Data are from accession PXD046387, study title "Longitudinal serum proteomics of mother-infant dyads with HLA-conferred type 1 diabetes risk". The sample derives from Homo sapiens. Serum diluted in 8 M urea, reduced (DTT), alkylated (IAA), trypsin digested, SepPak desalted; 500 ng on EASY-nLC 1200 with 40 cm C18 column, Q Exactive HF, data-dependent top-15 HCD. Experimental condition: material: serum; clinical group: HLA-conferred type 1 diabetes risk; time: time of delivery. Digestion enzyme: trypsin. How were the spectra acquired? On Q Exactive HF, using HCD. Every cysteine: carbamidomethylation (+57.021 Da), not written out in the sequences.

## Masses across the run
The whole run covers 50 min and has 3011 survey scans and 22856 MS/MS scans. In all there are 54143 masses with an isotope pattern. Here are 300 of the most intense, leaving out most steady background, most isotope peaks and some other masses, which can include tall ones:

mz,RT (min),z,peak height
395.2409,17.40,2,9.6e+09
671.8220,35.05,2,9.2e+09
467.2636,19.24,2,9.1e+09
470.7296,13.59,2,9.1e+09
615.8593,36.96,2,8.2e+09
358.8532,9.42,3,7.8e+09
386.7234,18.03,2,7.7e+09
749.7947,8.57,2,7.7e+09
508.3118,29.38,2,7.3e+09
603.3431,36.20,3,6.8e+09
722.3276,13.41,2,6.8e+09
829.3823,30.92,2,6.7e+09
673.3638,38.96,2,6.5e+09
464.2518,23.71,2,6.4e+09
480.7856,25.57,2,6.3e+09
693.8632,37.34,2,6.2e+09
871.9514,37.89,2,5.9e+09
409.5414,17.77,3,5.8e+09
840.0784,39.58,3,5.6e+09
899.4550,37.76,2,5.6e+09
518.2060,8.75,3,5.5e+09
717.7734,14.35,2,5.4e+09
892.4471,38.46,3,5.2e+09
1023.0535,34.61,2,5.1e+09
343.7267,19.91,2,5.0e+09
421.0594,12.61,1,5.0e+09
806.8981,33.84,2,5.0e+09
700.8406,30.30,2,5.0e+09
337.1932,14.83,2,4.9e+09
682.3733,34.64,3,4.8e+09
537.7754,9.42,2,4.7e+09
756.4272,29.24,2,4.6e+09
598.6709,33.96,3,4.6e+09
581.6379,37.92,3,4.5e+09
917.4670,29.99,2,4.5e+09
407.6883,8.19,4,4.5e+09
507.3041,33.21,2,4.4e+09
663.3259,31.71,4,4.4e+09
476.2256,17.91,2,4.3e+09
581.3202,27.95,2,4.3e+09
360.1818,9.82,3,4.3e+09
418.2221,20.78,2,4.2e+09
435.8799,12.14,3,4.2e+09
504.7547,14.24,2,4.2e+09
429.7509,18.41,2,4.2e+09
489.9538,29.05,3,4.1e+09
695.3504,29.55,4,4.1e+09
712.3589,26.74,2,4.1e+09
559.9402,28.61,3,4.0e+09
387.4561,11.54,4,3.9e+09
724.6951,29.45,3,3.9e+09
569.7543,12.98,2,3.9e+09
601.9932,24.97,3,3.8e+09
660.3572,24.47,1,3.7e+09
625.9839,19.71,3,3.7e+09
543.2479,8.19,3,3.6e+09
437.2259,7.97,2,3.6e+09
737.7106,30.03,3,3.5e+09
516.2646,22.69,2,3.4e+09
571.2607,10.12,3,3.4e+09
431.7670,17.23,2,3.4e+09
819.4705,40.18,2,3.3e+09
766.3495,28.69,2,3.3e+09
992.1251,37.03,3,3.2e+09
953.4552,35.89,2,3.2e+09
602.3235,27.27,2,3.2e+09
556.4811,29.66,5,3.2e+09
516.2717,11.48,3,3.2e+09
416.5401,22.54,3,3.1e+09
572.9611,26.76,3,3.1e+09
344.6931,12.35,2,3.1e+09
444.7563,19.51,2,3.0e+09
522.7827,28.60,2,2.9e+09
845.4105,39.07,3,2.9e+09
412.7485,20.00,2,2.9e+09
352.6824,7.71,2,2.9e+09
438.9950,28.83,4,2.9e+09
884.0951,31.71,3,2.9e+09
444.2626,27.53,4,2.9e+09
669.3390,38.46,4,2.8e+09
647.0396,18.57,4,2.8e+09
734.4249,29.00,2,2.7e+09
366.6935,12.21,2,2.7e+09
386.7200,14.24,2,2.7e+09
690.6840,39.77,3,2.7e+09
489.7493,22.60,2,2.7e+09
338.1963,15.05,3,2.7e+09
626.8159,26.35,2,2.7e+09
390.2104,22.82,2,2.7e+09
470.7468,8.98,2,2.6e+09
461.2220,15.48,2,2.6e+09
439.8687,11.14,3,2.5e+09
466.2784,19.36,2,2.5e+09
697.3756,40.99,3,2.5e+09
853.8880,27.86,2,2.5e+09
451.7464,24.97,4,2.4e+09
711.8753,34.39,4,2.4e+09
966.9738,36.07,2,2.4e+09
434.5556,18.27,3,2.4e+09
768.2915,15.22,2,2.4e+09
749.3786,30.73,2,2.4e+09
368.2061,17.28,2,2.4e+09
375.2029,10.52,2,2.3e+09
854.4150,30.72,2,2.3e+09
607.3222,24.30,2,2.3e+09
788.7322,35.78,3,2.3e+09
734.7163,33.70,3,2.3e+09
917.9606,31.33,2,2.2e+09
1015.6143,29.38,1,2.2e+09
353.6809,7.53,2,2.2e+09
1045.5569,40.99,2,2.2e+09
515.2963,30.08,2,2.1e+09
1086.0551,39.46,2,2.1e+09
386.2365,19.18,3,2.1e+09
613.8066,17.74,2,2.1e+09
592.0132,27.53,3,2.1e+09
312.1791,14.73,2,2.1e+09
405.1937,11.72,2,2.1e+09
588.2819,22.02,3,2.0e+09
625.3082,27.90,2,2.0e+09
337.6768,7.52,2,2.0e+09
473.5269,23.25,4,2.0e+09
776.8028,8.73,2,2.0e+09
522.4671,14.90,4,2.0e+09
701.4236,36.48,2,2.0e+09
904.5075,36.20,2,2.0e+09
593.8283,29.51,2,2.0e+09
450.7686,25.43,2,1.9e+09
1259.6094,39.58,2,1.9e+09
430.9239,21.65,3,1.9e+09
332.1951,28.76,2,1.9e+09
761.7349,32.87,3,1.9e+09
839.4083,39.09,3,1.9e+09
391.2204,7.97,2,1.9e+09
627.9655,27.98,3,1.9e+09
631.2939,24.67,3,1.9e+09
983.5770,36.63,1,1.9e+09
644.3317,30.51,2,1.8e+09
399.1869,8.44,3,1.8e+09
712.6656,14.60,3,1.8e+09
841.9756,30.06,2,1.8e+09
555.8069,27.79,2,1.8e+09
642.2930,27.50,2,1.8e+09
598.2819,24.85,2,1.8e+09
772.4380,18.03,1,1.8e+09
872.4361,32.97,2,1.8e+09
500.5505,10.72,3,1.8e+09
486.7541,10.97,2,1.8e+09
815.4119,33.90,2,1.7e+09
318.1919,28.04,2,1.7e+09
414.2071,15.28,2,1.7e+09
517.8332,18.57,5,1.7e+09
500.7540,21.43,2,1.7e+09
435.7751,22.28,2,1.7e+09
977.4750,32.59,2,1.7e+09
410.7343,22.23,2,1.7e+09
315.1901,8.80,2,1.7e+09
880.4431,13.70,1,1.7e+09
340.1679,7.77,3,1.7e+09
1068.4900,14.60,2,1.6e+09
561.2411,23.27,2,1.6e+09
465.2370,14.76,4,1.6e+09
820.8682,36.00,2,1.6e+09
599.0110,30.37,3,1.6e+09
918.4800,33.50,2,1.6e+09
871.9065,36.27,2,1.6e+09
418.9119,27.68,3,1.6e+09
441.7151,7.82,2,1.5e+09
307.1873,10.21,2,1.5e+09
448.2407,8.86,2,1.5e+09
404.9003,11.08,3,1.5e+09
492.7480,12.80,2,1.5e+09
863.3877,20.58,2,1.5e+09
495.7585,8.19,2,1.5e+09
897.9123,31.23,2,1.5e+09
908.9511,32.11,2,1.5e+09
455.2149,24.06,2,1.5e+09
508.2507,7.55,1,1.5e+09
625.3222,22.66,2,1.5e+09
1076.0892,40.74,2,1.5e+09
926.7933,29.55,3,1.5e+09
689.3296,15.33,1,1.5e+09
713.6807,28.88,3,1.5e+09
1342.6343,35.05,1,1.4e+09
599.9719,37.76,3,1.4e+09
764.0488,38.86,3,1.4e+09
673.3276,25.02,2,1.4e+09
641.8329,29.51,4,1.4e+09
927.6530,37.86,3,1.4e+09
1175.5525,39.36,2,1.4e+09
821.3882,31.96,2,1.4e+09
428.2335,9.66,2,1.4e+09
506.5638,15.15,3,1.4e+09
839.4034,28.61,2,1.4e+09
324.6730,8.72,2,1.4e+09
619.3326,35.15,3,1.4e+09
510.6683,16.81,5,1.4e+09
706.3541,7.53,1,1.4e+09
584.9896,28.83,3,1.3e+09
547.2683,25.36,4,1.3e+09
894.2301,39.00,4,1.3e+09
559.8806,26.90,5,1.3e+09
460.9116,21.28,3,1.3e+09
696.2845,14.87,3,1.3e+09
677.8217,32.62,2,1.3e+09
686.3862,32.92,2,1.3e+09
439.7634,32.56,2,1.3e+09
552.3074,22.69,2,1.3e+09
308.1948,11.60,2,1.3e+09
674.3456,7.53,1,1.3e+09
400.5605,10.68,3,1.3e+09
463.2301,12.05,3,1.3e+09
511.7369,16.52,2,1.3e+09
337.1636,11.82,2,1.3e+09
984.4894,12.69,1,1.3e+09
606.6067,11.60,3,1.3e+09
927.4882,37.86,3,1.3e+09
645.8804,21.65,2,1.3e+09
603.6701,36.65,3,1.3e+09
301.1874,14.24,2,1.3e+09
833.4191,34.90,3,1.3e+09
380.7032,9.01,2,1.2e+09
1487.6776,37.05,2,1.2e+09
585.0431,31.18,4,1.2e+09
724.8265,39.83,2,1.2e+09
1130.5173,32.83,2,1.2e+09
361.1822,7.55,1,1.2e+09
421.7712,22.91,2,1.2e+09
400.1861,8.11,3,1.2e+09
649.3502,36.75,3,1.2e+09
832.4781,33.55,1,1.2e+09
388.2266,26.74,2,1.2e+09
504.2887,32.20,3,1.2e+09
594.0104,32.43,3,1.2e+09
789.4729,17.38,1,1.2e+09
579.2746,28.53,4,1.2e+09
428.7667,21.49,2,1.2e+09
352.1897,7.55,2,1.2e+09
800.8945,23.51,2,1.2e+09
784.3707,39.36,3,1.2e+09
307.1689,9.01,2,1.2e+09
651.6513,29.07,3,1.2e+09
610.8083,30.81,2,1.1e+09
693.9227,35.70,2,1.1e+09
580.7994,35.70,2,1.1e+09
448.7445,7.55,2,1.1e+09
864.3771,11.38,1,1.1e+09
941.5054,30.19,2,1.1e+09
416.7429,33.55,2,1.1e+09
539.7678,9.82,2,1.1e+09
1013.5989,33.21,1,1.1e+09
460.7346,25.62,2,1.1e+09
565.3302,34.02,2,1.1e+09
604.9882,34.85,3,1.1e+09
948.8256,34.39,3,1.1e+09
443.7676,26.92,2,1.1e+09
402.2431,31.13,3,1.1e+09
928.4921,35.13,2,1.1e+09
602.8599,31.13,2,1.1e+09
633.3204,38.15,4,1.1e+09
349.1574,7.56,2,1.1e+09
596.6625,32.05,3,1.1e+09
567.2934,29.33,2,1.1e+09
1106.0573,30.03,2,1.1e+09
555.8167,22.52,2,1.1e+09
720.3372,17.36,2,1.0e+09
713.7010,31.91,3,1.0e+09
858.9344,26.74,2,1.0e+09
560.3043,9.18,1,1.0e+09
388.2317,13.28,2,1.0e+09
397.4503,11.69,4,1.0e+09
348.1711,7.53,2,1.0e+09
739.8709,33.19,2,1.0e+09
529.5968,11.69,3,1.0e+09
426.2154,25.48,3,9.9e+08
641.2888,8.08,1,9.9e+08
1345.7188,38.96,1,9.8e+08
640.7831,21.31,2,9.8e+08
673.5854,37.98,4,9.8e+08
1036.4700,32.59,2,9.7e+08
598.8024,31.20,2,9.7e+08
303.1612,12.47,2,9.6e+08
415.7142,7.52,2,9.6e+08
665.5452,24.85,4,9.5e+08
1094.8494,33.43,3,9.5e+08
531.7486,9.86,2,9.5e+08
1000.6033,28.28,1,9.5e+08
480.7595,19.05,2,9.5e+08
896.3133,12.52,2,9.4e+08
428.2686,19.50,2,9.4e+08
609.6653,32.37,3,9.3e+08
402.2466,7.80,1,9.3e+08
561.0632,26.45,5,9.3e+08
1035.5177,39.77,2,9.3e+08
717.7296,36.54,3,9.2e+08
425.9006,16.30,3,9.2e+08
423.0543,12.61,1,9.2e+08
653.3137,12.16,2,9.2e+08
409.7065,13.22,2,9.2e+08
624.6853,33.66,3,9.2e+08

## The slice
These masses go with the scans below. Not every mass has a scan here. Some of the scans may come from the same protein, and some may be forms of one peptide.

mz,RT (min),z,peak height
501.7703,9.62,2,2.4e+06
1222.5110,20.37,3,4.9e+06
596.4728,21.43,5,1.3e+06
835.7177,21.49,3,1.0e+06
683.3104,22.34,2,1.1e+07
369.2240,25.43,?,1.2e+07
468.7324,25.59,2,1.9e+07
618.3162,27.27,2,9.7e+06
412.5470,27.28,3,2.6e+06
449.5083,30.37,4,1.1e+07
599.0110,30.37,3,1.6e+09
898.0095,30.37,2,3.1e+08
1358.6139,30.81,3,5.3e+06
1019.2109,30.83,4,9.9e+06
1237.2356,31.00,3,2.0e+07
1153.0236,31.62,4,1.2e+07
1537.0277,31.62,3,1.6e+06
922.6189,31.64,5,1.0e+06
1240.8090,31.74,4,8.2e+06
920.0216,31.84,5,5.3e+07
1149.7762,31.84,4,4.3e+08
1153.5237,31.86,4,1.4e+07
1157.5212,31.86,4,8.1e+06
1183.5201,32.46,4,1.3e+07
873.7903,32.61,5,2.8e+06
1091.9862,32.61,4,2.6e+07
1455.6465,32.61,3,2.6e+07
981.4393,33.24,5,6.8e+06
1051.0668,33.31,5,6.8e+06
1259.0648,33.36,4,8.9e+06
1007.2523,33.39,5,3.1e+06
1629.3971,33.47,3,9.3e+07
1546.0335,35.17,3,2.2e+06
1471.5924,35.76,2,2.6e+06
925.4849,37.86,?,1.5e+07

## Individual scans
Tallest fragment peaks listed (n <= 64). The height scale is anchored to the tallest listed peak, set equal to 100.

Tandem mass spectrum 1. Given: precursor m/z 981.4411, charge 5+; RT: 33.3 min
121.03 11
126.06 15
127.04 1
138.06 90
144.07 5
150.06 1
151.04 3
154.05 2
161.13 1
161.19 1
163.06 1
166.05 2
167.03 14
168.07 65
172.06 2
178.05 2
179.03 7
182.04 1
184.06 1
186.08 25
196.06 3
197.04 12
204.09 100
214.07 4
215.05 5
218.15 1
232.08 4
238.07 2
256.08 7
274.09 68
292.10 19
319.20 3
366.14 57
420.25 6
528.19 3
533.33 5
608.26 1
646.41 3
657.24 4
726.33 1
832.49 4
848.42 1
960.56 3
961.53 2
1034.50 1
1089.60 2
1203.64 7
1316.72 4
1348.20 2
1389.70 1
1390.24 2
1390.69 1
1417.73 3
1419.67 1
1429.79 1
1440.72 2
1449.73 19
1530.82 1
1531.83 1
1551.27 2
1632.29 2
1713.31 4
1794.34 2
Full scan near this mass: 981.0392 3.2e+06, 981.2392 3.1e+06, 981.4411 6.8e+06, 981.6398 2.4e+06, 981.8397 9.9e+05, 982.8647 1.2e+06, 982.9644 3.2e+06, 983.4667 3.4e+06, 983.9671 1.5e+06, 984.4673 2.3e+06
What each peak is: HexNAc fragment oxonium 138.06, HexNAc fragment oxonium 144.07, HexNAc-2H2O oxonium 168.07, HexNAc-H2O oxonium 186.08, HexNAc oxonium 204.09, y2 218.15, NeuAc-H2O oxonium 274.09, NeuAc oxonium 292.10, y3 319.20, HexHexNAc oxonium 366.14, y4 420.25, Hex2HexNAc oxonium 528.19, y5 533.33, b5 608.26, y6 646.41, HexHexNAcNeuAc oxonium 657.24, y7 832.49, y8 960.56, y9 1089.60, y10 1203.64, y11 1316.72, Y0^2+ 1348.20, Y1^2+ 1449.73, Y2^2+ 1551.27, Y3^2+ 1632.29
Leading candidate: M[+15.9949]VSHHNLTTGATLINEQWLLTTAK plus an N-glycan near 2206 Da; its composition is open, taking the precursor as the M+2 isotope peak
ID confidence: very likely, 90%

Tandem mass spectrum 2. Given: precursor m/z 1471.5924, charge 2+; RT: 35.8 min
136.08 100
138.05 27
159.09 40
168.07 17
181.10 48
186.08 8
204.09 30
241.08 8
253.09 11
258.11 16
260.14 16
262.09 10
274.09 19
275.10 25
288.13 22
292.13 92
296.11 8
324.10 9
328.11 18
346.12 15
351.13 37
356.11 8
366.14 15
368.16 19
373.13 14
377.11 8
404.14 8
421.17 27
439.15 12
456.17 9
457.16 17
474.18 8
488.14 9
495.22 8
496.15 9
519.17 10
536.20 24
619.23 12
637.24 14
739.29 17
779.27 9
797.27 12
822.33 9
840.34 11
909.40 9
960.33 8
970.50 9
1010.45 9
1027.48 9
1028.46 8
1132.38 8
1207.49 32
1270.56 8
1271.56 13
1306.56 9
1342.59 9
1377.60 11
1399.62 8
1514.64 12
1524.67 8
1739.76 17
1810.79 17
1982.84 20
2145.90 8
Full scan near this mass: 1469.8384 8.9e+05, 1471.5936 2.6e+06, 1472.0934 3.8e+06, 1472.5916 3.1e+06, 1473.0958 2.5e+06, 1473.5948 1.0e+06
What each peak is: Y immonium 136.08, W immonium 159.09, internal HD 253.09, internal QE 258.11, internal TW-28 260.14, internal TC 262.09, b2-17 275.10, internal TW 288.13, b2 292.13, internal CY-28 296.11, internal CY 324.10, internal EDT-18 328.11, internal EDT 346.12, y2 368.16, internal QED 373.13, internal DTC 377.11, b3-17 404.14, b3 421.17, internal QEDT 474.18, internal HDLE 495.22, internal CYGD 496.15, b4-17 519.17, b4 536.20, b5-18 619.23, b5 637.24, b6-18 779.27, b6 797.27, b7 960.33, b9 1132.38, y9 1207.49, y10 1306.56, y11 1377.60, y12 1524.67, y15 1739.76, y16 1810.79, y18 1982.84, y19 2145.90
Leading candidate: YQEDTCYGDAGSAFAVHDLEEDTWY
ID confidence: near certain, 99%

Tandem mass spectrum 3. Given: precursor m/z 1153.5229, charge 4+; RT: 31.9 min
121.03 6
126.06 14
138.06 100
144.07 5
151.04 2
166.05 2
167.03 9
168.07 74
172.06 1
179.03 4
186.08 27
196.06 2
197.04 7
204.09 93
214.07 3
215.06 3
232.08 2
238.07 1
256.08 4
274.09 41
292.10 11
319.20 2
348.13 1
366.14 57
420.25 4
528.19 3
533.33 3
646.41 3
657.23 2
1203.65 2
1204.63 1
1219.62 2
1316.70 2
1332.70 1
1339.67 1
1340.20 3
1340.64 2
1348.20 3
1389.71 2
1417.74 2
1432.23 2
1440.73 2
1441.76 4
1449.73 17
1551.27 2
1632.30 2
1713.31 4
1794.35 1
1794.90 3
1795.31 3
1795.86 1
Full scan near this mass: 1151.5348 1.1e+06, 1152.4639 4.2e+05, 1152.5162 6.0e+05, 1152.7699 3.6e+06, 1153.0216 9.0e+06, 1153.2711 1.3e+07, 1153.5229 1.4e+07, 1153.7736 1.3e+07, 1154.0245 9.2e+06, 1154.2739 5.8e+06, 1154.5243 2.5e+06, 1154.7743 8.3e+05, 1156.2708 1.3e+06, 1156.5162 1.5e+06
What each peak is: HexNAc fragment oxonium 138.06, HexNAc fragment oxonium 144.07, HexNAc-2H2O oxonium 168.07, HexNAc-H2O oxonium 186.08, HexNAc oxonium 204.09, y3 319.20, HexHexNAc oxonium 366.14, y4 420.25, Hex2HexNAc oxonium 528.19, y5 533.33, y6 646.41, y10 1203.65, y11 1316.70, Y0^2+ 1340.20, Y1^2+ 1441.76
Leading candidate: MVSHHNLTTGATLINEQWLLTTAK carrying about 1931 Da of N-glycan of unsettled composition, taking the precursor as the M+1 isotope peak
ID confidence: very likely, 90%

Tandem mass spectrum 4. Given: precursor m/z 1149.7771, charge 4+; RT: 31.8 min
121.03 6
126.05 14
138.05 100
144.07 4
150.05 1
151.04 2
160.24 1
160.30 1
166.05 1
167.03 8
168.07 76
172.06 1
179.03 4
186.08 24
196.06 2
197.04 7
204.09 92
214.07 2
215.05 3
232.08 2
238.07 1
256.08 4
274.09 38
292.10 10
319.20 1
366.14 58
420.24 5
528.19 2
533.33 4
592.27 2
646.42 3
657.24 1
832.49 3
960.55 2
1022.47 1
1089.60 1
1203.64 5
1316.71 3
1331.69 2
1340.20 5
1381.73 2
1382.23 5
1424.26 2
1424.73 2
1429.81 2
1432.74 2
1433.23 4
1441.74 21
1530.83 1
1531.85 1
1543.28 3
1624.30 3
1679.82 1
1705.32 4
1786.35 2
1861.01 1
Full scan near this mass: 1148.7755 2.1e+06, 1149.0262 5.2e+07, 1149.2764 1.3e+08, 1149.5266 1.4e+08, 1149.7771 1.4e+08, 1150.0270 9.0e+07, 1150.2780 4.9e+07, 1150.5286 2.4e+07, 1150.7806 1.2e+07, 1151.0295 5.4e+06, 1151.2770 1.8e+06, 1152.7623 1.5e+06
What each peak is: HexNAc fragment oxonium 138.05, HexNAc fragment oxonium 144.07, HexNAc-2H2O oxonium 168.07, HexNAc-H2O oxonium 186.08, HexNAc oxonium 204.09, y3 319.20, HexHexNAc oxonium 366.14, y4 420.24, Hex2HexNAc oxonium 528.19, y5 533.33, b5 592.27, y6 646.42, y7 832.49, y8 960.55, y9 1089.60, y10 1203.64, y11 1316.71, Y0^2+ 1340.20, y12 1429.81, Y1^2+ 1441.74, y13 1530.83, y13 isotope 1531.85, Y2^2+ 1543.28, Y3^2+ 1624.30, Y4^2+ 1705.32, Y5^2+ 1786.35, y17 1861.01
Leading candidate: MVSHHNLTTGATLINEQWLLTTAK carrying about 1915 Da of N-glycan of unsettled composition, taking the precursor as the M+2 isotope peak
ID confidence: very likely, 90%

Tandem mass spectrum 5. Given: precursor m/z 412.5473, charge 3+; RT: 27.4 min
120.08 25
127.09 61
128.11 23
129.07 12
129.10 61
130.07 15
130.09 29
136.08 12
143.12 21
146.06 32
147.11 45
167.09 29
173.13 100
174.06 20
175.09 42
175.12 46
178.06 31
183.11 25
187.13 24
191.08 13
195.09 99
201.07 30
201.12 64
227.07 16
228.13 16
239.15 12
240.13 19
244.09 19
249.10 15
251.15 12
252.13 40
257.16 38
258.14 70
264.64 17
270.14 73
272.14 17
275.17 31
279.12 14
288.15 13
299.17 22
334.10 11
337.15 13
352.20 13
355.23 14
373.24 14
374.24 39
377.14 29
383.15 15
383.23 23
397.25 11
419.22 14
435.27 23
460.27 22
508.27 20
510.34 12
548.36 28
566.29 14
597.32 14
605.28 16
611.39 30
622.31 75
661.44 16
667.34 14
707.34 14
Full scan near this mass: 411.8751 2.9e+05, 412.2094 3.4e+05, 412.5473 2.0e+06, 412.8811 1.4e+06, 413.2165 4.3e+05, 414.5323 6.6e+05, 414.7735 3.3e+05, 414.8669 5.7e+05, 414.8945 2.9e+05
What each peak is: y1-18 129.10, y1-17 130.09, y1 147.11, a2 173.13, b2-18 183.11, b2 201.12, y2-18 257.16, y2-17 258.14, b3-18 270.14, y2 275.17, b3 288.15, y3 374.24, b4-18 383.23, y5 707.34
Leading candidate: VTSIQDW[+31.9898]VQK
ID confidence: very likely, 90%

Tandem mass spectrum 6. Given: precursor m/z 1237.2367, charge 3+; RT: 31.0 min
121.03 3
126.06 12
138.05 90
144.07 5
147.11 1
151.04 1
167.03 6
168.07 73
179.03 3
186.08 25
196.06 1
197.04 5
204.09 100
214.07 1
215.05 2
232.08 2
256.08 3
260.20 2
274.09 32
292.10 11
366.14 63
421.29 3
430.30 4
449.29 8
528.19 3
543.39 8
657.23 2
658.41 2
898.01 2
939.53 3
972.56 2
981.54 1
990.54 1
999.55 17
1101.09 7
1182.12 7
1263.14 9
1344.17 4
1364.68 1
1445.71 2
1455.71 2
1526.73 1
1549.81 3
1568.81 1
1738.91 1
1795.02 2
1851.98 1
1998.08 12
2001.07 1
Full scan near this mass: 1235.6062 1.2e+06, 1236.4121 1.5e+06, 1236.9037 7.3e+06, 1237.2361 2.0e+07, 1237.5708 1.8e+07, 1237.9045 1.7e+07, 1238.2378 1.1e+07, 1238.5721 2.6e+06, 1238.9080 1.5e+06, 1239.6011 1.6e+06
What each peak is: HexNAc fragment oxonium 138.05, HexNAc fragment oxonium 144.07, y1 147.11, HexNAc-2H2O oxonium 168.07, HexNAc-H2O oxonium 186.08, HexNAc oxonium 204.09, y2 260.20, NeuAc-H2O oxonium 274.09, NeuAc oxonium 292.10, HexHexNAc oxonium 366.14, a4 421.29, y4 430.30, b4 449.29, Hex2HexNAc oxonium 528.19, y5 543.39, HexHexNAcNeuAc oxonium 657.23, y6 658.41, Y0^2+ 898.01, Y1^2+ 999.55, Y2^2+ 1101.09, Y3^2+ 1182.12, Y4^2+ 1263.14, Y5^2+ 1344.17, Y0 1795.02, Y1 1998.08
Leading candidate: VVLHPN[+1913.6770]YSQVDIGLIK picked at isotope +1
ID confidence: very likely, 90%

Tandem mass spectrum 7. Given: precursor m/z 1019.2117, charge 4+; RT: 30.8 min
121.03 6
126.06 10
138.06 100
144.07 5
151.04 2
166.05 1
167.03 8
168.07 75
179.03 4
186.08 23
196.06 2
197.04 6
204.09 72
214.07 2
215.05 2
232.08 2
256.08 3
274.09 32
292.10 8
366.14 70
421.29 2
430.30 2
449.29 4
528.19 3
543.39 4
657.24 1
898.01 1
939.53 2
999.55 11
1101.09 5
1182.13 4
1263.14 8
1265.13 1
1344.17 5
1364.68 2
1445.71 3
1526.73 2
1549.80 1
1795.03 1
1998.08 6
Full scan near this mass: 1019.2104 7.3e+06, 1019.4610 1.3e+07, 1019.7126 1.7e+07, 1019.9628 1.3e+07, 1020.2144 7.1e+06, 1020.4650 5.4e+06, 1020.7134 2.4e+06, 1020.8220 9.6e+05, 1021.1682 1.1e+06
What each peak is: HexNAc fragment oxonium 138.06, HexNAc fragment oxonium 144.07, HexNAc-2H2O oxonium 168.07, HexNAc-H2O oxonium 186.08, HexNAc oxonium 204.09, NeuAc-H2O oxonium 274.09, NeuAc oxonium 292.10, HexHexNAc oxonium 366.14, a4 421.29, y4 430.30, b4 449.29, Hex2HexNAc oxonium 528.19, y5 543.39, HexHexNAcNeuAc oxonium 657.24, Y0^2+ 898.01, Y1^2+ 999.55, Y2^2+ 1101.09, Y3^2+ 1182.13, Y4^2+ 1263.14, Y5^2+ 1344.17, Y0 1795.03, Y1 1998.08
Leading candidate: VVLHPN[+2278.8092]YSQVDIGLIK
ID confidence: very likely, 90%

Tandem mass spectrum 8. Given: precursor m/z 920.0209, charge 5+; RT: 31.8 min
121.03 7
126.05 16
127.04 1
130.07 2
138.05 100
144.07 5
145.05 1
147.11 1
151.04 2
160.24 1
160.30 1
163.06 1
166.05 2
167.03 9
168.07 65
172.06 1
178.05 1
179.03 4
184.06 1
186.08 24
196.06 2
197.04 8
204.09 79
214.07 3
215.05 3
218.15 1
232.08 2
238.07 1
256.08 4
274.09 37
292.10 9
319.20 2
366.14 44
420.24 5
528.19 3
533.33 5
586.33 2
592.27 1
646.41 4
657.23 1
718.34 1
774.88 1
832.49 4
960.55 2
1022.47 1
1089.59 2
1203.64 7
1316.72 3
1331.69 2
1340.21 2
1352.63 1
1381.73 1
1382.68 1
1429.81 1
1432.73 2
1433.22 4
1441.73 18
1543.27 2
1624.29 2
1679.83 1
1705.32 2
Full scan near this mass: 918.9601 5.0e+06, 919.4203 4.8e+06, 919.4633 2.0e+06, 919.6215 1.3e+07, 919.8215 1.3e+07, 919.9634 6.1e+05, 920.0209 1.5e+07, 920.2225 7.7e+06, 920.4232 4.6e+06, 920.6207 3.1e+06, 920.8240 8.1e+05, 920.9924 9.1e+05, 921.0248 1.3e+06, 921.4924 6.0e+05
What each peak is: HexNAc fragment oxonium 138.05, HexNAc fragment oxonium 144.07, y1 147.11, HexNAc-2H2O oxonium 168.07, HexNAc-H2O oxonium 186.08, HexNAc oxonium 204.09, y2 218.15, y3 319.20, HexHexNAc oxonium 366.14, y4 420.24, Hex2HexNAc oxonium 528.19, y5 533.33, b5 592.27, y6 646.41, y7 832.49, y8 960.55, y9 1089.59, y10 1203.64, y11 1316.72, Y0^2+ 1340.21, y12 1429.81, Y1^2+ 1441.73, Y2^2+ 1543.27, Y3^2+ 1624.29
Leading candidate: MVSHHNLTTGATLINEQWLLTTAK carrying about 1915 Da of N-glycan of unsettled composition, taking the precursor as the M+2 isotope peak
ID confidence: very likely, 90%

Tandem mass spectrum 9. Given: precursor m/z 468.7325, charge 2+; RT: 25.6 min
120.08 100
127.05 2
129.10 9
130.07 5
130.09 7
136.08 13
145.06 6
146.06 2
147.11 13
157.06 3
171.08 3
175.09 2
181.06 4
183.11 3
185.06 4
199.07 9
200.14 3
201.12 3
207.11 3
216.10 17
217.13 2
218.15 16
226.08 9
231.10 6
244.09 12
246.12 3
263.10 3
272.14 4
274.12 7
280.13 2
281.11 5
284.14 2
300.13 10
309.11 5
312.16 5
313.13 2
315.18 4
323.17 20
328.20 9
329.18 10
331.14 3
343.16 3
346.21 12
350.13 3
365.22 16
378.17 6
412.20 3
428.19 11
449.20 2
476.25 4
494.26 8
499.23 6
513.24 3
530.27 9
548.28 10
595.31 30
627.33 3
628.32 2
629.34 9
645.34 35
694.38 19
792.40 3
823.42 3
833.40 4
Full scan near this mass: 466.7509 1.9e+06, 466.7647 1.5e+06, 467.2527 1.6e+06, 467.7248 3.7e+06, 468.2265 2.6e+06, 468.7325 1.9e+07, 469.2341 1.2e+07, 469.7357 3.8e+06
What each peak is: F immonium 120.08, b2-18 127.05, y1-18 129.10, y1-17 130.09, b2 145.06, y1 147.11, y2-18 200.14, y2-17 201.12, y2 218.15, internal PW[+15.9949]-28 272.14, b3-18 274.12, internal PW[+15.9949] 300.13, y5^2+ 323.17, y3-18 328.20, y3-17 329.18, internal W[+15.9949]Q 331.14, y3 346.21, internal PW[+15.9949]Q 428.19, internal PW[+15.9949]QA 499.23, y4-18 530.27, y4 548.28, y5 645.34, y6 792.40
Leading candidate: GSFPW[+15.9949]QAK
ID confidence: likely, 75%

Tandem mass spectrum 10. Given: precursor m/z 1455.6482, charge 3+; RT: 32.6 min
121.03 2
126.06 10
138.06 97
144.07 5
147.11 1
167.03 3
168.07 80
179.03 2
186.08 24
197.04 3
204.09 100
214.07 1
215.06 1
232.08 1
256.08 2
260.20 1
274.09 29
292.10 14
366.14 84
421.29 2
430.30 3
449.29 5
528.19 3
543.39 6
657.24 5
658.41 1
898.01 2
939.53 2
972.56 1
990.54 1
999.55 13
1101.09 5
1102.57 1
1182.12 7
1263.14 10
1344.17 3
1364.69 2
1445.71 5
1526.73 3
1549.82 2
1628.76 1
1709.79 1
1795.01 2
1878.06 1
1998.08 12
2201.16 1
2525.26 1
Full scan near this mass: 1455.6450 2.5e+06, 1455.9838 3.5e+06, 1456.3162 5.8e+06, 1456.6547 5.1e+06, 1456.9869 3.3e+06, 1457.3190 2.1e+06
What each peak is: HexNAc fragment oxonium 138.06, HexNAc fragment oxonium 144.07, y1 147.11, HexNAc-2H2O oxonium 168.07, HexNAc-H2O oxonium 186.08, HexNAc oxonium 204.09, y2 260.20, NeuAc-H2O oxonium 274.09, NeuAc oxonium 292.10, HexHexNAc oxonium 366.14, a4 421.29, y4 430.30, b4 449.29, Hex2HexNAc oxonium 528.19, y5 543.39, HexHexNAcNeuAc oxonium 657.24, y6 658.41, Y0^2+ 898.01, Y1^2+ 999.55, Y2^2+ 1101.09, Y3^2+ 1182.12, Y4^2+ 1263.14, Y5^2+ 1344.17, Y0 1795.01, Y1 1998.08, Y2 2201.16, Y4 2525.26
Leading candidate: VVLHPN[+2569.9046]YSQVDIGLIK
ID confidence: very likely, 90%

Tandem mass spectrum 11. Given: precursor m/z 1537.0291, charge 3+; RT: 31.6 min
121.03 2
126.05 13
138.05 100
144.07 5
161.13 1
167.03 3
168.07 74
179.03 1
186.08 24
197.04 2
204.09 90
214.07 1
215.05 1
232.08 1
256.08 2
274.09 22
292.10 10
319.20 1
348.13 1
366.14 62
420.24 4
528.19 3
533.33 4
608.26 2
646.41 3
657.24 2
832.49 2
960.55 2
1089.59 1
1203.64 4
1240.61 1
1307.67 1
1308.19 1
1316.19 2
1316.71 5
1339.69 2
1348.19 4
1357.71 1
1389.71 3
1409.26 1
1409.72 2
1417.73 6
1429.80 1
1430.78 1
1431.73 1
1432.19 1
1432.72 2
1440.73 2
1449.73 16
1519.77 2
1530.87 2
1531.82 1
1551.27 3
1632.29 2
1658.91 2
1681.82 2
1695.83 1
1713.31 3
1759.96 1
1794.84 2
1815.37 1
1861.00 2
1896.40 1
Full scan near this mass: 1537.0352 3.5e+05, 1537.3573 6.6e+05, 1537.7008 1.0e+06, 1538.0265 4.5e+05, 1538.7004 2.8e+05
What each peak is: HexNAc fragment oxonium 138.05, HexNAc fragment oxonium 144.07, HexNAc-2H2O oxonium 168.07, HexNAc-H2O oxonium 186.08, HexNAc oxonium 204.09, NeuAc-H2O oxonium 274.09, NeuAc oxonium 292.10, y3 319.20, HexHexNAc oxonium 366.14, y4 420.24, Hex2HexNAc oxonium 528.19, y5 533.33, b5 608.26, y6 646.41, HexHexNAcNeuAc oxonium 657.24, y7 832.49, y8 960.55, y9 1089.59, y10 1203.64, y11 1316.71, Y0^2+ 1348.19, y12 1429.80, Y1^2+ 1449.73, Y2^2+ 1551.27, Y3^2+ 1632.29, y15 1658.91, Y4^2+ 1713.31, y16 1759.96, y17 1861.00
Leading candidate: M[+15.9949]VSHHN[+1913.6770]LTTGATLINEQWLLTTAK
ID confidence: very likely, 90%

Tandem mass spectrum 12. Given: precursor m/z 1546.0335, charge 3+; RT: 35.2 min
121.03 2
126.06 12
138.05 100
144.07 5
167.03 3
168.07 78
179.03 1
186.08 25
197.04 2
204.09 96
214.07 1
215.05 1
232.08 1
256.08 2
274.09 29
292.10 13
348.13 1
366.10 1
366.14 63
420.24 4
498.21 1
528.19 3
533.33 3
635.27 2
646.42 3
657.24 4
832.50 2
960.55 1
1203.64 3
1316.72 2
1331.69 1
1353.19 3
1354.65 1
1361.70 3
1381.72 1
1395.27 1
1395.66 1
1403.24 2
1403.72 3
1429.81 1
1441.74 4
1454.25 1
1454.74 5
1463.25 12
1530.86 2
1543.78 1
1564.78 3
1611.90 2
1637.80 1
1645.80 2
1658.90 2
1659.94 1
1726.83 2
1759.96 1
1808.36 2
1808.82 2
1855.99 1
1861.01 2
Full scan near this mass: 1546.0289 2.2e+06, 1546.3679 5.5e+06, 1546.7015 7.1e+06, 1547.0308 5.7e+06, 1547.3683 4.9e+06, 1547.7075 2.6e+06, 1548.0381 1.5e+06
What each peak is: no assignments
Leading candidate: no reliable match

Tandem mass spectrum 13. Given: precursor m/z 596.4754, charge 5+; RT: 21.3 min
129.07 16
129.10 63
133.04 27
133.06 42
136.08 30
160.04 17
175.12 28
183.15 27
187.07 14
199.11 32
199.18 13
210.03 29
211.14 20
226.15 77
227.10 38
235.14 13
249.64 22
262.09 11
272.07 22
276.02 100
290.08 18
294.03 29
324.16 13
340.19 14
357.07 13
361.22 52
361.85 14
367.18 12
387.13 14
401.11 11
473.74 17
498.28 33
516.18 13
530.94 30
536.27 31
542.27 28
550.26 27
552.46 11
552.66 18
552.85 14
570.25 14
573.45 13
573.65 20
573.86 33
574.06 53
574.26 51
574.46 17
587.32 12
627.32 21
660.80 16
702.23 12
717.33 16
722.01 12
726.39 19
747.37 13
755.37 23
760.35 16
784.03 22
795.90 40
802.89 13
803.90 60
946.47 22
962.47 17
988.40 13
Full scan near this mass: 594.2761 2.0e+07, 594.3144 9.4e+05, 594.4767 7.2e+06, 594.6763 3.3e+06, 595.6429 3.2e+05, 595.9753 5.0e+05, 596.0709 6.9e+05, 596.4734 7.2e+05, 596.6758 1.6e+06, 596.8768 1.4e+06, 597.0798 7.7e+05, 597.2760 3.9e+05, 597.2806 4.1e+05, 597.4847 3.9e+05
What each peak is: C(cam) immonium 133.04, Y immonium 136.08, y1 175.12, a2 183.15, b2 211.14, y4^2+ 249.64, internal PPE 324.16, b3 340.19, y3 361.22, y9^3+ 361.85, internal PEC 387.13, y8^2+ 473.74, y4 498.28, internal PECE 516.18, y14^3+ 530.94, y9^2+ 542.27, y25^5+ 573.86, y25^5+ isotope 574.06, y25^5+ 2nd isotope 574.26, y25^5+ 3rd isotope 574.46, y5 627.32, y19^3+ 722.01, y6 726.39, y13^2+ 747.37, y20^3+ 760.35, y21^3+ 784.03, y14^2+ 795.90, y8 946.47
Leading candidate: LPECEADDGCP[+15.9949]KPPEIAHGYVEHSVR
ID confidence: long shot, 25%
Other contenders: LPECEADDGCPKP[+15.9949]PEIAHGYVEHSVR (long shot, 25%); LPECEADDGCPKPP[+15.9949]EIAHGYVEHSVR (long shot, 10%); LPECEADDGCPKPPEIAH[+15.9949]GYVEHSVR (long shot, 10%)
These differ only in where the modification sits.

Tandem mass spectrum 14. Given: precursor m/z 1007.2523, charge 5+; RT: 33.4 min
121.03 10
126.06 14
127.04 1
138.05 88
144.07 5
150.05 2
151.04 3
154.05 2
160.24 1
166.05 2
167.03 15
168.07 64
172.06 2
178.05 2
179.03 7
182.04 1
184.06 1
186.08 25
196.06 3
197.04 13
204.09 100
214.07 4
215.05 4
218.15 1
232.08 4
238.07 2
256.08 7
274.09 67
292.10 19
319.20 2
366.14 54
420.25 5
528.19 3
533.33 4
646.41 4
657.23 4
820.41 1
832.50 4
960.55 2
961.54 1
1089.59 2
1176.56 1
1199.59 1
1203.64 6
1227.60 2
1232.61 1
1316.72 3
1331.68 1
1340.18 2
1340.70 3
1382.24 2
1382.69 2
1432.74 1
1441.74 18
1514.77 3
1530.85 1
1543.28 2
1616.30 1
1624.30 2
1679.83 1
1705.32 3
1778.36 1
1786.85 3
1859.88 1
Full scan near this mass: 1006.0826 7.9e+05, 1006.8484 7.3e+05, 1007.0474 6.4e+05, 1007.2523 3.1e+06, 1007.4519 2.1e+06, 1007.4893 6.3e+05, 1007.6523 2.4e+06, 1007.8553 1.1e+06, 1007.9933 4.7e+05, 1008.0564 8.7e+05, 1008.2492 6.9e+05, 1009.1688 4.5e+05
What each peak is: HexNAc fragment oxonium 138.05, HexNAc fragment oxonium 144.07, HexNAc-2H2O oxonium 168.07, HexNAc-H2O oxonium 186.08, HexNAc oxonium 204.09, y2 218.15, NeuAc-H2O oxonium 274.09, NeuAc oxonium 292.10, y3 319.20, HexHexNAc oxonium 366.14, y4 420.25, Hex2HexNAc oxonium 528.19, y5 533.33, y6 646.41, HexHexNAcNeuAc oxonium 657.23, y7 832.50, y8 960.55, y9 1089.59, y10 1203.64, y11 1316.72, Y1^2+ 1441.74, Y1+Fuc^2+ 1514.77, y13 1530.85, Y2^2+ 1543.28, Y2+Fuc^2+ 1616.30, Y3^2+ 1624.30, Y4^2+ 1705.32
Leading candidate: MVSHHN[+2350.8304]LTTGATLINEQWLLTTAK picked at isotope +2
ID confidence: very likely, 90%

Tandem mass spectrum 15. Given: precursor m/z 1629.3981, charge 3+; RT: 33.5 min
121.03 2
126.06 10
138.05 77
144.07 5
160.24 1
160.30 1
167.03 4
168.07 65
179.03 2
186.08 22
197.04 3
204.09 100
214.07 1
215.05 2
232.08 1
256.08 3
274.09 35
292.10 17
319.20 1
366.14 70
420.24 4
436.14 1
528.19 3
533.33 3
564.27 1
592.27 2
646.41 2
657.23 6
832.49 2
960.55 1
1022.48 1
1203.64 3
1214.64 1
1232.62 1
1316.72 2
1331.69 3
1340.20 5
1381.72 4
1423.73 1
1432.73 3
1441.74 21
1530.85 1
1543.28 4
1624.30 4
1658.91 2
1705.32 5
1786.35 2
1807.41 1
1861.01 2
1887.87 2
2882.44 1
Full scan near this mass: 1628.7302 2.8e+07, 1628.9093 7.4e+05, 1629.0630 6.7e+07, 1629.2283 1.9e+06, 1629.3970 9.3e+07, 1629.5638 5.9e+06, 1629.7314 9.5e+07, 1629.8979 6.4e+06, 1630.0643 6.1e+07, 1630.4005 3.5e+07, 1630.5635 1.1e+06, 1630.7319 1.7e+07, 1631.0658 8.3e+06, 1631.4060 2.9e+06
What each peak is: HexNAc fragment oxonium 138.05, HexNAc fragment oxonium 144.07, HexNAc-2H2O oxonium 168.07, HexNAc-H2O oxonium 186.08, HexNAc oxonium 204.09, NeuAc-H2O oxonium 274.09, NeuAc oxonium 292.10, y3 319.20, HexHexNAc oxonium 366.14, y4 420.24, Hex2HexNAc oxonium 528.19, y5 533.33, a5 564.27, b5 592.27, y6 646.41, HexHexNAcNeuAc oxonium 657.23, y7 832.49, y8 960.55, y10 1203.64, y11 1316.72, Y0^2+ 1340.20, Y1^2+ 1441.74, y13 1530.85, Y2^2+ 1543.28, Y3^2+ 1624.30, y15 1658.91, Y4^2+ 1705.32, Y5^2+ 1786.35, y17 1861.01
Leading candidate: MVSHHN[+2204.7724]LTTGATLINEQWLLTTAK picked at isotope +2
ID confidence: very likely, 90%

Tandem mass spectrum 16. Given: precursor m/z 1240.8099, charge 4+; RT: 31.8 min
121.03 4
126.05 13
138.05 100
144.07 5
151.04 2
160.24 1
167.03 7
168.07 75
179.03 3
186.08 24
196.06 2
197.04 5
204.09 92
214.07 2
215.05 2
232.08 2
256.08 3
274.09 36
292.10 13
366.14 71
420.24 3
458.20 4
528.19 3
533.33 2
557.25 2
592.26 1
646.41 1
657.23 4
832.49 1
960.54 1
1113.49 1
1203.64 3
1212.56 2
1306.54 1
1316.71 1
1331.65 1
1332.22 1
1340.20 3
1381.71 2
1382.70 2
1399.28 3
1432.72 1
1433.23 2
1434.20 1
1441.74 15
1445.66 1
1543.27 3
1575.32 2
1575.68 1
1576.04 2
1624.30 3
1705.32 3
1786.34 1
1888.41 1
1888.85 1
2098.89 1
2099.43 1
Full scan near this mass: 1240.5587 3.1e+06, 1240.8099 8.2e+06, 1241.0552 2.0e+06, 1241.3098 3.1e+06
What each peak is: HexNAc fragment oxonium 138.05, HexNAc fragment oxonium 144.07, HexNAc-2H2O oxonium 168.07, HexNAc-H2O oxonium 186.08, HexNAc oxonium 204.09, NeuAc-H2O oxonium 274.09, NeuAc oxonium 292.10, HexHexNAc oxonium 366.14, y4 420.24, Hex2HexNAc oxonium 528.19, y5 533.33, b5 592.26, y6 646.41, HexHexNAcNeuAc oxonium 657.23, y7 832.49, y8 960.54, y10 1203.64, y11 1316.71, Y0^2+ 1340.20, Y1^2+ 1441.74, Y2^2+ 1543.27, Y3^2+ 1624.30, Y4^2+ 1705.32, Y5^2+ 1786.34
Leading candidate: MVSHHN[+2278.8092]LTTGATLINEQWLLTTAK picked at isotope +2
ID confidence: very likely, 90%

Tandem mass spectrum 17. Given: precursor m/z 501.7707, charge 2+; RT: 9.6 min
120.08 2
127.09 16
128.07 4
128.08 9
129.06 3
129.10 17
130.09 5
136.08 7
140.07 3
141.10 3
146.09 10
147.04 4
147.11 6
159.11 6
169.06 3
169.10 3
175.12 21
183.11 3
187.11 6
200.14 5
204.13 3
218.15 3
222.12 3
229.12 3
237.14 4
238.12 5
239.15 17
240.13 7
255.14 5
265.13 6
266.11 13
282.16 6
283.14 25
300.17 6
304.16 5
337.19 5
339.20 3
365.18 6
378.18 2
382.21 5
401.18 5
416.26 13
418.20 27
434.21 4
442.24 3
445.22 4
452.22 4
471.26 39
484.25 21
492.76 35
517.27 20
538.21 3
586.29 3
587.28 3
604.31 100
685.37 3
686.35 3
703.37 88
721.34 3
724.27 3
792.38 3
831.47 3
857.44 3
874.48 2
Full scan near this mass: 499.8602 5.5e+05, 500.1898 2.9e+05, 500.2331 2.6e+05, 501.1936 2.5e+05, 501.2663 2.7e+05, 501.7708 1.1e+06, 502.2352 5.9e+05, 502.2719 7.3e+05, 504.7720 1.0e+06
What each peak is: internal VS-28 159.11, internal VS-18 169.10, y1 175.12, internal VS 187.11, b2-18 282.16, b2-17 283.14, b2 300.17, y2 304.16, b3-17 382.21, y3-17 401.18, y3 418.20, p-18^2+ 492.76, y4 517.27, y5-18 586.29, y5-17 587.28, y5 604.31, y6-18 685.37, y6-17 686.35, y6 703.37, y7-17 857.44, y7 874.48
Leading candidate: QK[+43.0058]VSVNER
ID confidence: toss-up, 55%
Other contenders: [+43.0058]-QKVSVNER (long shot, 35%)
These differ only in where the modification sits.

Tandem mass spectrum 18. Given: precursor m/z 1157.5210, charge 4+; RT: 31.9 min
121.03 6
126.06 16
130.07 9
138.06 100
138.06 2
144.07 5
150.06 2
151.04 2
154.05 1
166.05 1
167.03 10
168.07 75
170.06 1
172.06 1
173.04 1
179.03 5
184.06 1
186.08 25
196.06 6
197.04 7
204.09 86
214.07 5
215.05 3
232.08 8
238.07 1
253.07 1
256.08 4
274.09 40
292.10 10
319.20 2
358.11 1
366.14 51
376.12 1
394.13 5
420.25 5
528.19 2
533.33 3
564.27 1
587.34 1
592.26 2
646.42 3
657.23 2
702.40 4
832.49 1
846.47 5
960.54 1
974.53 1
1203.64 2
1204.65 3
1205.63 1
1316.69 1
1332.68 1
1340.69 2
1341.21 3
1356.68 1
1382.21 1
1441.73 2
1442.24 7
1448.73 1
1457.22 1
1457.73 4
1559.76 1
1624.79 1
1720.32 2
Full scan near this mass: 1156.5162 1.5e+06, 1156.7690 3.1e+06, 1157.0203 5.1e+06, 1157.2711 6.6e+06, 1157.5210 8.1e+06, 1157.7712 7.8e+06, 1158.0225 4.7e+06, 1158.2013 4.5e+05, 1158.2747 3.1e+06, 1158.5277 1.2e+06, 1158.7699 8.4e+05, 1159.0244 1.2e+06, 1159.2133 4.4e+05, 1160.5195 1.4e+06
What each peak is: no assignments
Leading candidate: no peptide assigned

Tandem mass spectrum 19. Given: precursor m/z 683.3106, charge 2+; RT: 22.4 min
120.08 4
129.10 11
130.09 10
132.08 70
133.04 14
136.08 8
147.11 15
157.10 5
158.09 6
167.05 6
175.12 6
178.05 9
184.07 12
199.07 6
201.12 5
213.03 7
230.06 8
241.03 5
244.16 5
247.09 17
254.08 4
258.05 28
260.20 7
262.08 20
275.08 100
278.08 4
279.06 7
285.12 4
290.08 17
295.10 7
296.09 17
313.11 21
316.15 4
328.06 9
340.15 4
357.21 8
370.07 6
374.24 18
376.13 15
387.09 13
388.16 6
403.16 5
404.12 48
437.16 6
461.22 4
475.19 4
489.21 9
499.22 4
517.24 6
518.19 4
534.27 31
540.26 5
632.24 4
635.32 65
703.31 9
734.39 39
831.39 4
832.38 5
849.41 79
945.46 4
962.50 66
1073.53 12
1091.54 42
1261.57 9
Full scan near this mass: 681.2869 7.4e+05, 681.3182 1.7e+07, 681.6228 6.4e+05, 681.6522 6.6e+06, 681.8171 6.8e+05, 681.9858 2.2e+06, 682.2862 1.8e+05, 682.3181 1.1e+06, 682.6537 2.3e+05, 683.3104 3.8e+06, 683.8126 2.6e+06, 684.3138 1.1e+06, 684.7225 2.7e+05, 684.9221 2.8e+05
What each peak is: y1-18 129.10, y1-17 130.09, C(cam) immonium 133.04, y1 147.11, internal VT 201.12, a2 247.09, b2-17 258.05, y2 260.20, internal TC 262.08, b2 275.08, internal CE 290.08, internal DVT 316.15, y3-17 357.21, y3 374.24, a3 376.13, b3-17 387.09, internal CNI 388.16, internal CEL 403.16, b3 404.12, internal VTCN 475.19, internal TCNI 489.21, internal CELD 518.19, y4 534.27, b5 632.24, y5 635.32, y6 734.39, y7-17 832.38, y7 849.41, y8 962.50, y9-18 1073.53, y9 1091.54
Leading candidate: NCELDVTCNIK
ID confidence: near certain, 99%

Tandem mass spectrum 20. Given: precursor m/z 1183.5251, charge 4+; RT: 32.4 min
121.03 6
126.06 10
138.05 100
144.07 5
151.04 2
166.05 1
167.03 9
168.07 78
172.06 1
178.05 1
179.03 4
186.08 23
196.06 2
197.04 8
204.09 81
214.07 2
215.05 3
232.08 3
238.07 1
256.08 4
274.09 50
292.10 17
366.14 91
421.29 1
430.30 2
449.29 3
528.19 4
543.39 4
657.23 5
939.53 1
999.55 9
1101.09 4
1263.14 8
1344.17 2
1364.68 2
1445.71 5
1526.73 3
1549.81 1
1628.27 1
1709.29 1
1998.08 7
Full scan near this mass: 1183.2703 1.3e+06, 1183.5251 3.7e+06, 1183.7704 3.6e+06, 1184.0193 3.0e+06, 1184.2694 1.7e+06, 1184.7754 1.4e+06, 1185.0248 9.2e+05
What each peak is: HexNAc fragment oxonium 138.05, HexNAc fragment oxonium 144.07, HexNAc-2H2O oxonium 168.07, HexNAc-H2O oxonium 186.08, HexNAc oxonium 204.09, NeuAc-H2O oxonium 274.09, NeuAc oxonium 292.10, HexHexNAc oxonium 366.14, a4 421.29, y4 430.30, b4 449.29, Hex2HexNAc oxonium 528.19, y5 543.39, HexHexNAcNeuAc oxonium 657.23, Y1^2+ 999.55, Y2^2+ 1101.09, Y4^2+ 1263.14, Y5^2+ 1344.17, Y1 1998.08
Leading candidate: VVLHPN[+2935.0368]YSQVDIGLIK picked at isotope +1
ID confidence: very likely, 90%

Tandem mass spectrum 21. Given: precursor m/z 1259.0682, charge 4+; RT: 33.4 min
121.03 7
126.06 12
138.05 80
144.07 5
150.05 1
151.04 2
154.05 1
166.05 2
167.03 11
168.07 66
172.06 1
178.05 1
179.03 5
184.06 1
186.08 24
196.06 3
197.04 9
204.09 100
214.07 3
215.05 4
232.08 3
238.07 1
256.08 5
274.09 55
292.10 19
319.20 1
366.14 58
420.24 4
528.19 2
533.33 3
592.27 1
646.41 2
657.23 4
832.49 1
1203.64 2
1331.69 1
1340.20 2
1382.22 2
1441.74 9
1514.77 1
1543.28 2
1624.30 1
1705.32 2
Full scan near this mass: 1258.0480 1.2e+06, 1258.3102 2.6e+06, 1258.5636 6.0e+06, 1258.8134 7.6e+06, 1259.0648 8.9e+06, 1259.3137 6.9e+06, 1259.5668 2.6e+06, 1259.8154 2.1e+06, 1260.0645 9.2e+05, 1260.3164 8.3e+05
What each peak is: HexNAc fragment oxonium 138.05, HexNAc fragment oxonium 144.07, HexNAc-2H2O oxonium 168.07, HexNAc-H2O oxonium 186.08, HexNAc oxonium 204.09, y3 319.20, HexHexNAc oxonium 366.14, y4 420.24, Hex2HexNAc oxonium 528.19, y5 533.33, b5 592.27, y6 646.41, y7 832.49, y10 1203.64, Y0^2+ 1340.20, Y1^2+ 1441.74, Y2^2+ 1543.28, Y3^2+ 1624.30, Y4^2+ 1705.32
Leading candidate: MVSHHNLTTGATLINEQWLLTTAK plus an N-glycan near 2353 Da; its composition is open, taking the precursor as the M+1 isotope peak
ID confidence: very likely, 90%

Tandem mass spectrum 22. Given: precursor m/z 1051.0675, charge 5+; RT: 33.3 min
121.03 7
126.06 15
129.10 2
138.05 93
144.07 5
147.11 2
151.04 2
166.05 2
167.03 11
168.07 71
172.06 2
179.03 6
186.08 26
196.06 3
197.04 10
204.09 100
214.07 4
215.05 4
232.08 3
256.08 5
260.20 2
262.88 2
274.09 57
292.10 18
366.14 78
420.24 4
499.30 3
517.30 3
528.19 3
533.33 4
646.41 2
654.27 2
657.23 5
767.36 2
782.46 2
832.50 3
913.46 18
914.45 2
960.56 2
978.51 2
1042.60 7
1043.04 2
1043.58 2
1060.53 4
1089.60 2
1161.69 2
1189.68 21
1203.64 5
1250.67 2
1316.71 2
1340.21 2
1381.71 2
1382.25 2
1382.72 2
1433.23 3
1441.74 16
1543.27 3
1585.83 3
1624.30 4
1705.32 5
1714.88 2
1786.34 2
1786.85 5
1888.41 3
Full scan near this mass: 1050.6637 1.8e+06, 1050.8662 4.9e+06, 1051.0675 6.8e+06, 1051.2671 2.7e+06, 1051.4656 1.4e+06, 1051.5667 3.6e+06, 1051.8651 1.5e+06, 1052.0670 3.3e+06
What each peak is: y1-18 129.10, HexNAc fragment oxonium 138.05, HexNAc fragment oxonium 144.07, y1 147.11, HexNAc-2H2O oxonium 168.07, HexNAc-H2O oxonium 186.08, HexNAc oxonium 204.09, NeuAc-H2O oxonium 274.09, NeuAc oxonium 292.10, HexHexNAc oxonium 366.14, y4 420.24, Hex2HexNAc oxonium 528.19, y5 533.33, y6 646.41, HexHexNAcNeuAc oxonium 657.23, y7 832.50, y8 960.56, y9 1089.60, y10 1203.64, y11 1316.71, Y0^2+ 1340.21, Y1^2+ 1441.74, Y2^2+ 1543.27, Y3^2+ 1624.30, Y4^2+ 1705.32, Y5^2+ 1786.34, Y5^2+ isotope 1786.85
Leading candidate: MVSHHN[+2569.9046]LTTGATLINEQWLLTTAK picked at isotope +2
ID confidence: very likely, 90%

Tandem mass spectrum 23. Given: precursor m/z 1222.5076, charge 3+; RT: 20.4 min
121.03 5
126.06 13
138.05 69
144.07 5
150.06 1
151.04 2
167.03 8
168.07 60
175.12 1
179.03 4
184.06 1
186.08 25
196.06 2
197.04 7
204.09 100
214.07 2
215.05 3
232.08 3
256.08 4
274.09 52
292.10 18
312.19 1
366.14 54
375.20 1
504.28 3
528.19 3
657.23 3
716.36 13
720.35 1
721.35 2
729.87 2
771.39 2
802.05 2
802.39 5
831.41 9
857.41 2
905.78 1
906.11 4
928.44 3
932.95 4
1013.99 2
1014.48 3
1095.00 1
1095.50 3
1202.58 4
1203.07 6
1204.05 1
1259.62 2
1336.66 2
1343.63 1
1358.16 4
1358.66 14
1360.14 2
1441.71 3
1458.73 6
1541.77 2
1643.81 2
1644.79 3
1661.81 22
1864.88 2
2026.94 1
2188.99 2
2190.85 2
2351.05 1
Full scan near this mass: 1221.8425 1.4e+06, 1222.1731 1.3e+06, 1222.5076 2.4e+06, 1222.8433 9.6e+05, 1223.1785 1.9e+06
What each peak is: no assignments
Leading candidate: unknown

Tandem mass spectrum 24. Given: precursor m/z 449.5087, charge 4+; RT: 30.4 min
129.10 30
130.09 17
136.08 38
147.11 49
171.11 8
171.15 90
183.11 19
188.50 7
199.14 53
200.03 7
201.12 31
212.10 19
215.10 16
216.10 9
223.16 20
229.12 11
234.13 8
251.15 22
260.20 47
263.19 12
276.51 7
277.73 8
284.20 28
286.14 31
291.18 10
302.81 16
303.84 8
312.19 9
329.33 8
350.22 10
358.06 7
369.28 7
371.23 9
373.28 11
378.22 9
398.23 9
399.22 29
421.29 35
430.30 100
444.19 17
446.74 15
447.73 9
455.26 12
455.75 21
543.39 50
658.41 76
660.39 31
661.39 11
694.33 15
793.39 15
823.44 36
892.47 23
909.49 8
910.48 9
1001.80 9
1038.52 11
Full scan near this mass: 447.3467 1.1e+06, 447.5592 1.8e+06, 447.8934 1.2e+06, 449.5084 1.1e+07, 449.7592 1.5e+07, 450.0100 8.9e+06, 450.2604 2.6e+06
What each peak is: y1-18 129.10, y1-17 130.09, Y immonium 136.08, y1 147.11, internal IG 171.11, a2 171.15, b2 199.14, internal DI-28 201.12, internal PN 212.10, internal VD 215.10, internal SQ 216.10, internal LH-28 223.16, internal DI 229.12, internal LH 251.15, y2 260.20, internal IGL 284.20, internal DIG 286.14, internal VLH 350.22, y3 373.28, internal DIGL 399.22, y4 430.30, b8-18^2+ 446.74, b8^2+ 455.75, y5 543.39, y6 658.41, b6 660.39, b7 823.44, b8-18 892.47, b8 910.48, b9 1038.52
Leading candidate: VVLHPNYSQVDIGLIK
ID confidence: near certain, 99%

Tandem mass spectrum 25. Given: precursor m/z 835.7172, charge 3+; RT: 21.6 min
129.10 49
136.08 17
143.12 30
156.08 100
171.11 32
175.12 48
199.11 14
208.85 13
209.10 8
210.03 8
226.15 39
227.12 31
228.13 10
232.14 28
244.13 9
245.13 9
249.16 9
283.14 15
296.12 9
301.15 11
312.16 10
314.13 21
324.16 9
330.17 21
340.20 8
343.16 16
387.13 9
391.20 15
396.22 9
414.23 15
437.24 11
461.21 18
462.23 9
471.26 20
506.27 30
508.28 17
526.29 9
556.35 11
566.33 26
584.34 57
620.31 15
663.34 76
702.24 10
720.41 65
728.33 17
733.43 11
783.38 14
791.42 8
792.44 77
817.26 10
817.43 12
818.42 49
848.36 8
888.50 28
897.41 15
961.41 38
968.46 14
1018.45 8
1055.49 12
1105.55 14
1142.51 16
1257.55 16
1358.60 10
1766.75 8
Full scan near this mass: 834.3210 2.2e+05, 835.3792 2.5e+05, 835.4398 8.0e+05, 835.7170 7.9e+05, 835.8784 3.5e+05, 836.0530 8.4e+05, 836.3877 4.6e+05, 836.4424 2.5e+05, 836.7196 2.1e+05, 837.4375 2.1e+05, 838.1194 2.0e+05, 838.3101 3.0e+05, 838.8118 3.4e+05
What each peak is: a2 143.12, y1 156.08, b2 171.11, internal PK 226.15, y2 227.12, b3 228.13, internal DK 244.13, internal GDK 301.15, internal PPE 324.16, y3 340.20, b4 343.16, internal PEC 387.13, y7^2+ 396.22, internal GDKL 414.23, internal PPEI 437.24, b5 471.26, internal PPEIA 508.28, a6 556.35, b6-18 566.33, b6 584.34, y6 663.34, internal PECEAD 702.24, y15^2+ 848.36, y8 888.50, y17^2+ 961.41, y10 1105.55
Leading candidate: AVGDKLPECEADDGCPKPPEIAH
ID confidence: near certain, 99%

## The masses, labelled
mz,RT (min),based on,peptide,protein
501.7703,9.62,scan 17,QK[+43.0058]VSVNER (site uncertain),HP
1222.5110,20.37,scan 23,unknown,-
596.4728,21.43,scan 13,LPECEADDGCP[+15.9949]KPPEIAHGYVEHSVR (only a guess),"HP, if the peptide is right"
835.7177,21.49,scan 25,AVGDKLPECEADDGCPKPPEIAH,HP
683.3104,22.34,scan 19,NCELDVTCNIK,F9
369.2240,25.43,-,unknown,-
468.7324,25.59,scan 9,GSFPW[+15.9949]QAK (uncertain),"HP (or a close relative), if the peptide is right"
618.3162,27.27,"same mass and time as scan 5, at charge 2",VTSIQDW[+31.9898]VQK,HP
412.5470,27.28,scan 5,VTSIQDW[+31.9898]VQK,HP
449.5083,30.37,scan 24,VVLHPNYSQVDIGLIK,HP
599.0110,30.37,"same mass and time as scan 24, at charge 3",VVLHPNYSQVDIGLIK,HP
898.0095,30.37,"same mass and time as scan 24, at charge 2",VVLHPNYSQVDIGLIK,HP
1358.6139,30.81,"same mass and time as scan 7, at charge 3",VVLHPN[+2278.8092]YSQVDIGLIK,HP
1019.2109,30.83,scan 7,VVLHPN[+2278.8092]YSQVDIGLIK,HP
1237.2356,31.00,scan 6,VVLHPN[+1913.6770]YSQVDIGLIK picked at isotope +1,HP
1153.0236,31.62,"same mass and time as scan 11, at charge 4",M[+15.9949]VSHHN[+1913.6770]LTTGATLINEQWLLTTAK,HP (or a close relative)
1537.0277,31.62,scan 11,M[+15.9949]VSHHN[+1913.6770]LTTGATLINEQWLLTTAK,HP (or a close relative)
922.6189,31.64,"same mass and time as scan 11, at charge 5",M[+15.9949]VSHHN[+1913.6770]LTTGATLINEQWLLTTAK,HP (or a close relative)
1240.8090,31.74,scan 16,MVSHHN[+2278.8092]LTTGATLINEQWLLTTAK picked at isotope +2,HP (or a close relative)
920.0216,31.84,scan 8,"MVSHHNLTTGATLINEQWLLTTAK carrying about 1915 Da of N-glycan of unsettled composition, taking the precursor as the M+2 isotope peak",HP (or a close relative)
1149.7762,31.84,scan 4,"MVSHHNLTTGATLINEQWLLTTAK plus an N-glycan near 1915 Da; its composition is open, taking the precursor as the M+2 isotope peak",HP (or a close relative)
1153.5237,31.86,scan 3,"MVSHHNLTTGATLINEQWLLTTAK plus an N-glycan near 1931 Da; its composition is open, taking the precursor as the M+1 isotope peak",HP (or a close relative)
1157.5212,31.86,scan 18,unknown,-
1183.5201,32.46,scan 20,VVLHPN[+2935.0368]YSQVDIGLIK picked at isotope +1,HP
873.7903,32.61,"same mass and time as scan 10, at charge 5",VVLHPN[+2569.9046]YSQVDIGLIK,HP
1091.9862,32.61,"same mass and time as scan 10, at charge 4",VVLHPN[+2569.9046]YSQVDIGLIK,HP
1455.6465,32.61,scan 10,VVLHPN[+2569.9046]YSQVDIGLIK,HP
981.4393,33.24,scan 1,"M[+15.9949]VSHHNLTTGATLINEQWLLTTAK plus an N-glycan near 2206 Da; its composition is open, taking the precursor as the M+2 isotope peak",HP (or a close relative)
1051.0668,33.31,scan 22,MVSHHN[+2569.9046]LTTGATLINEQWLLTTAK picked at isotope +2,HP (or a close relative)
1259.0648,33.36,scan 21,"MVSHHNLTTGATLINEQWLLTTAK plus an N-glycan near 2353 Da; its composition is open, taking the precursor as the M+1 isotope peak",HP (or a close relative)
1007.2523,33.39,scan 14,MVSHHN[+2350.8304]LTTGATLINEQWLLTTAK picked at isotope +2,HP (or a close relative)
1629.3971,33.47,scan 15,MVSHHN[+2204.7724]LTTGATLINEQWLLTTAK picked at isotope +2,HP (or a close relative)
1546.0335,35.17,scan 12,unknown,-
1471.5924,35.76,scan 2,YQEDTCYGDAGSAFAVHDLEEDTWY,HP (or a close relative)
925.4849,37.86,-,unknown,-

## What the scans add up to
- Scans 1, 2, 3, 4, 5, 6, 7, 8, 10, 11, 14, 15, 16, 17, 20, 21, 22, 24 and 25: 6 peptides of Haptoglobin (HP, P00738). These scans cover residues 78-100, 179-202, 236-251, 254-261, 346-370 and 392-401 of its 406 residues. 2 of the peptides could also come from a close relative. Scans 9 and 13 may belong here too.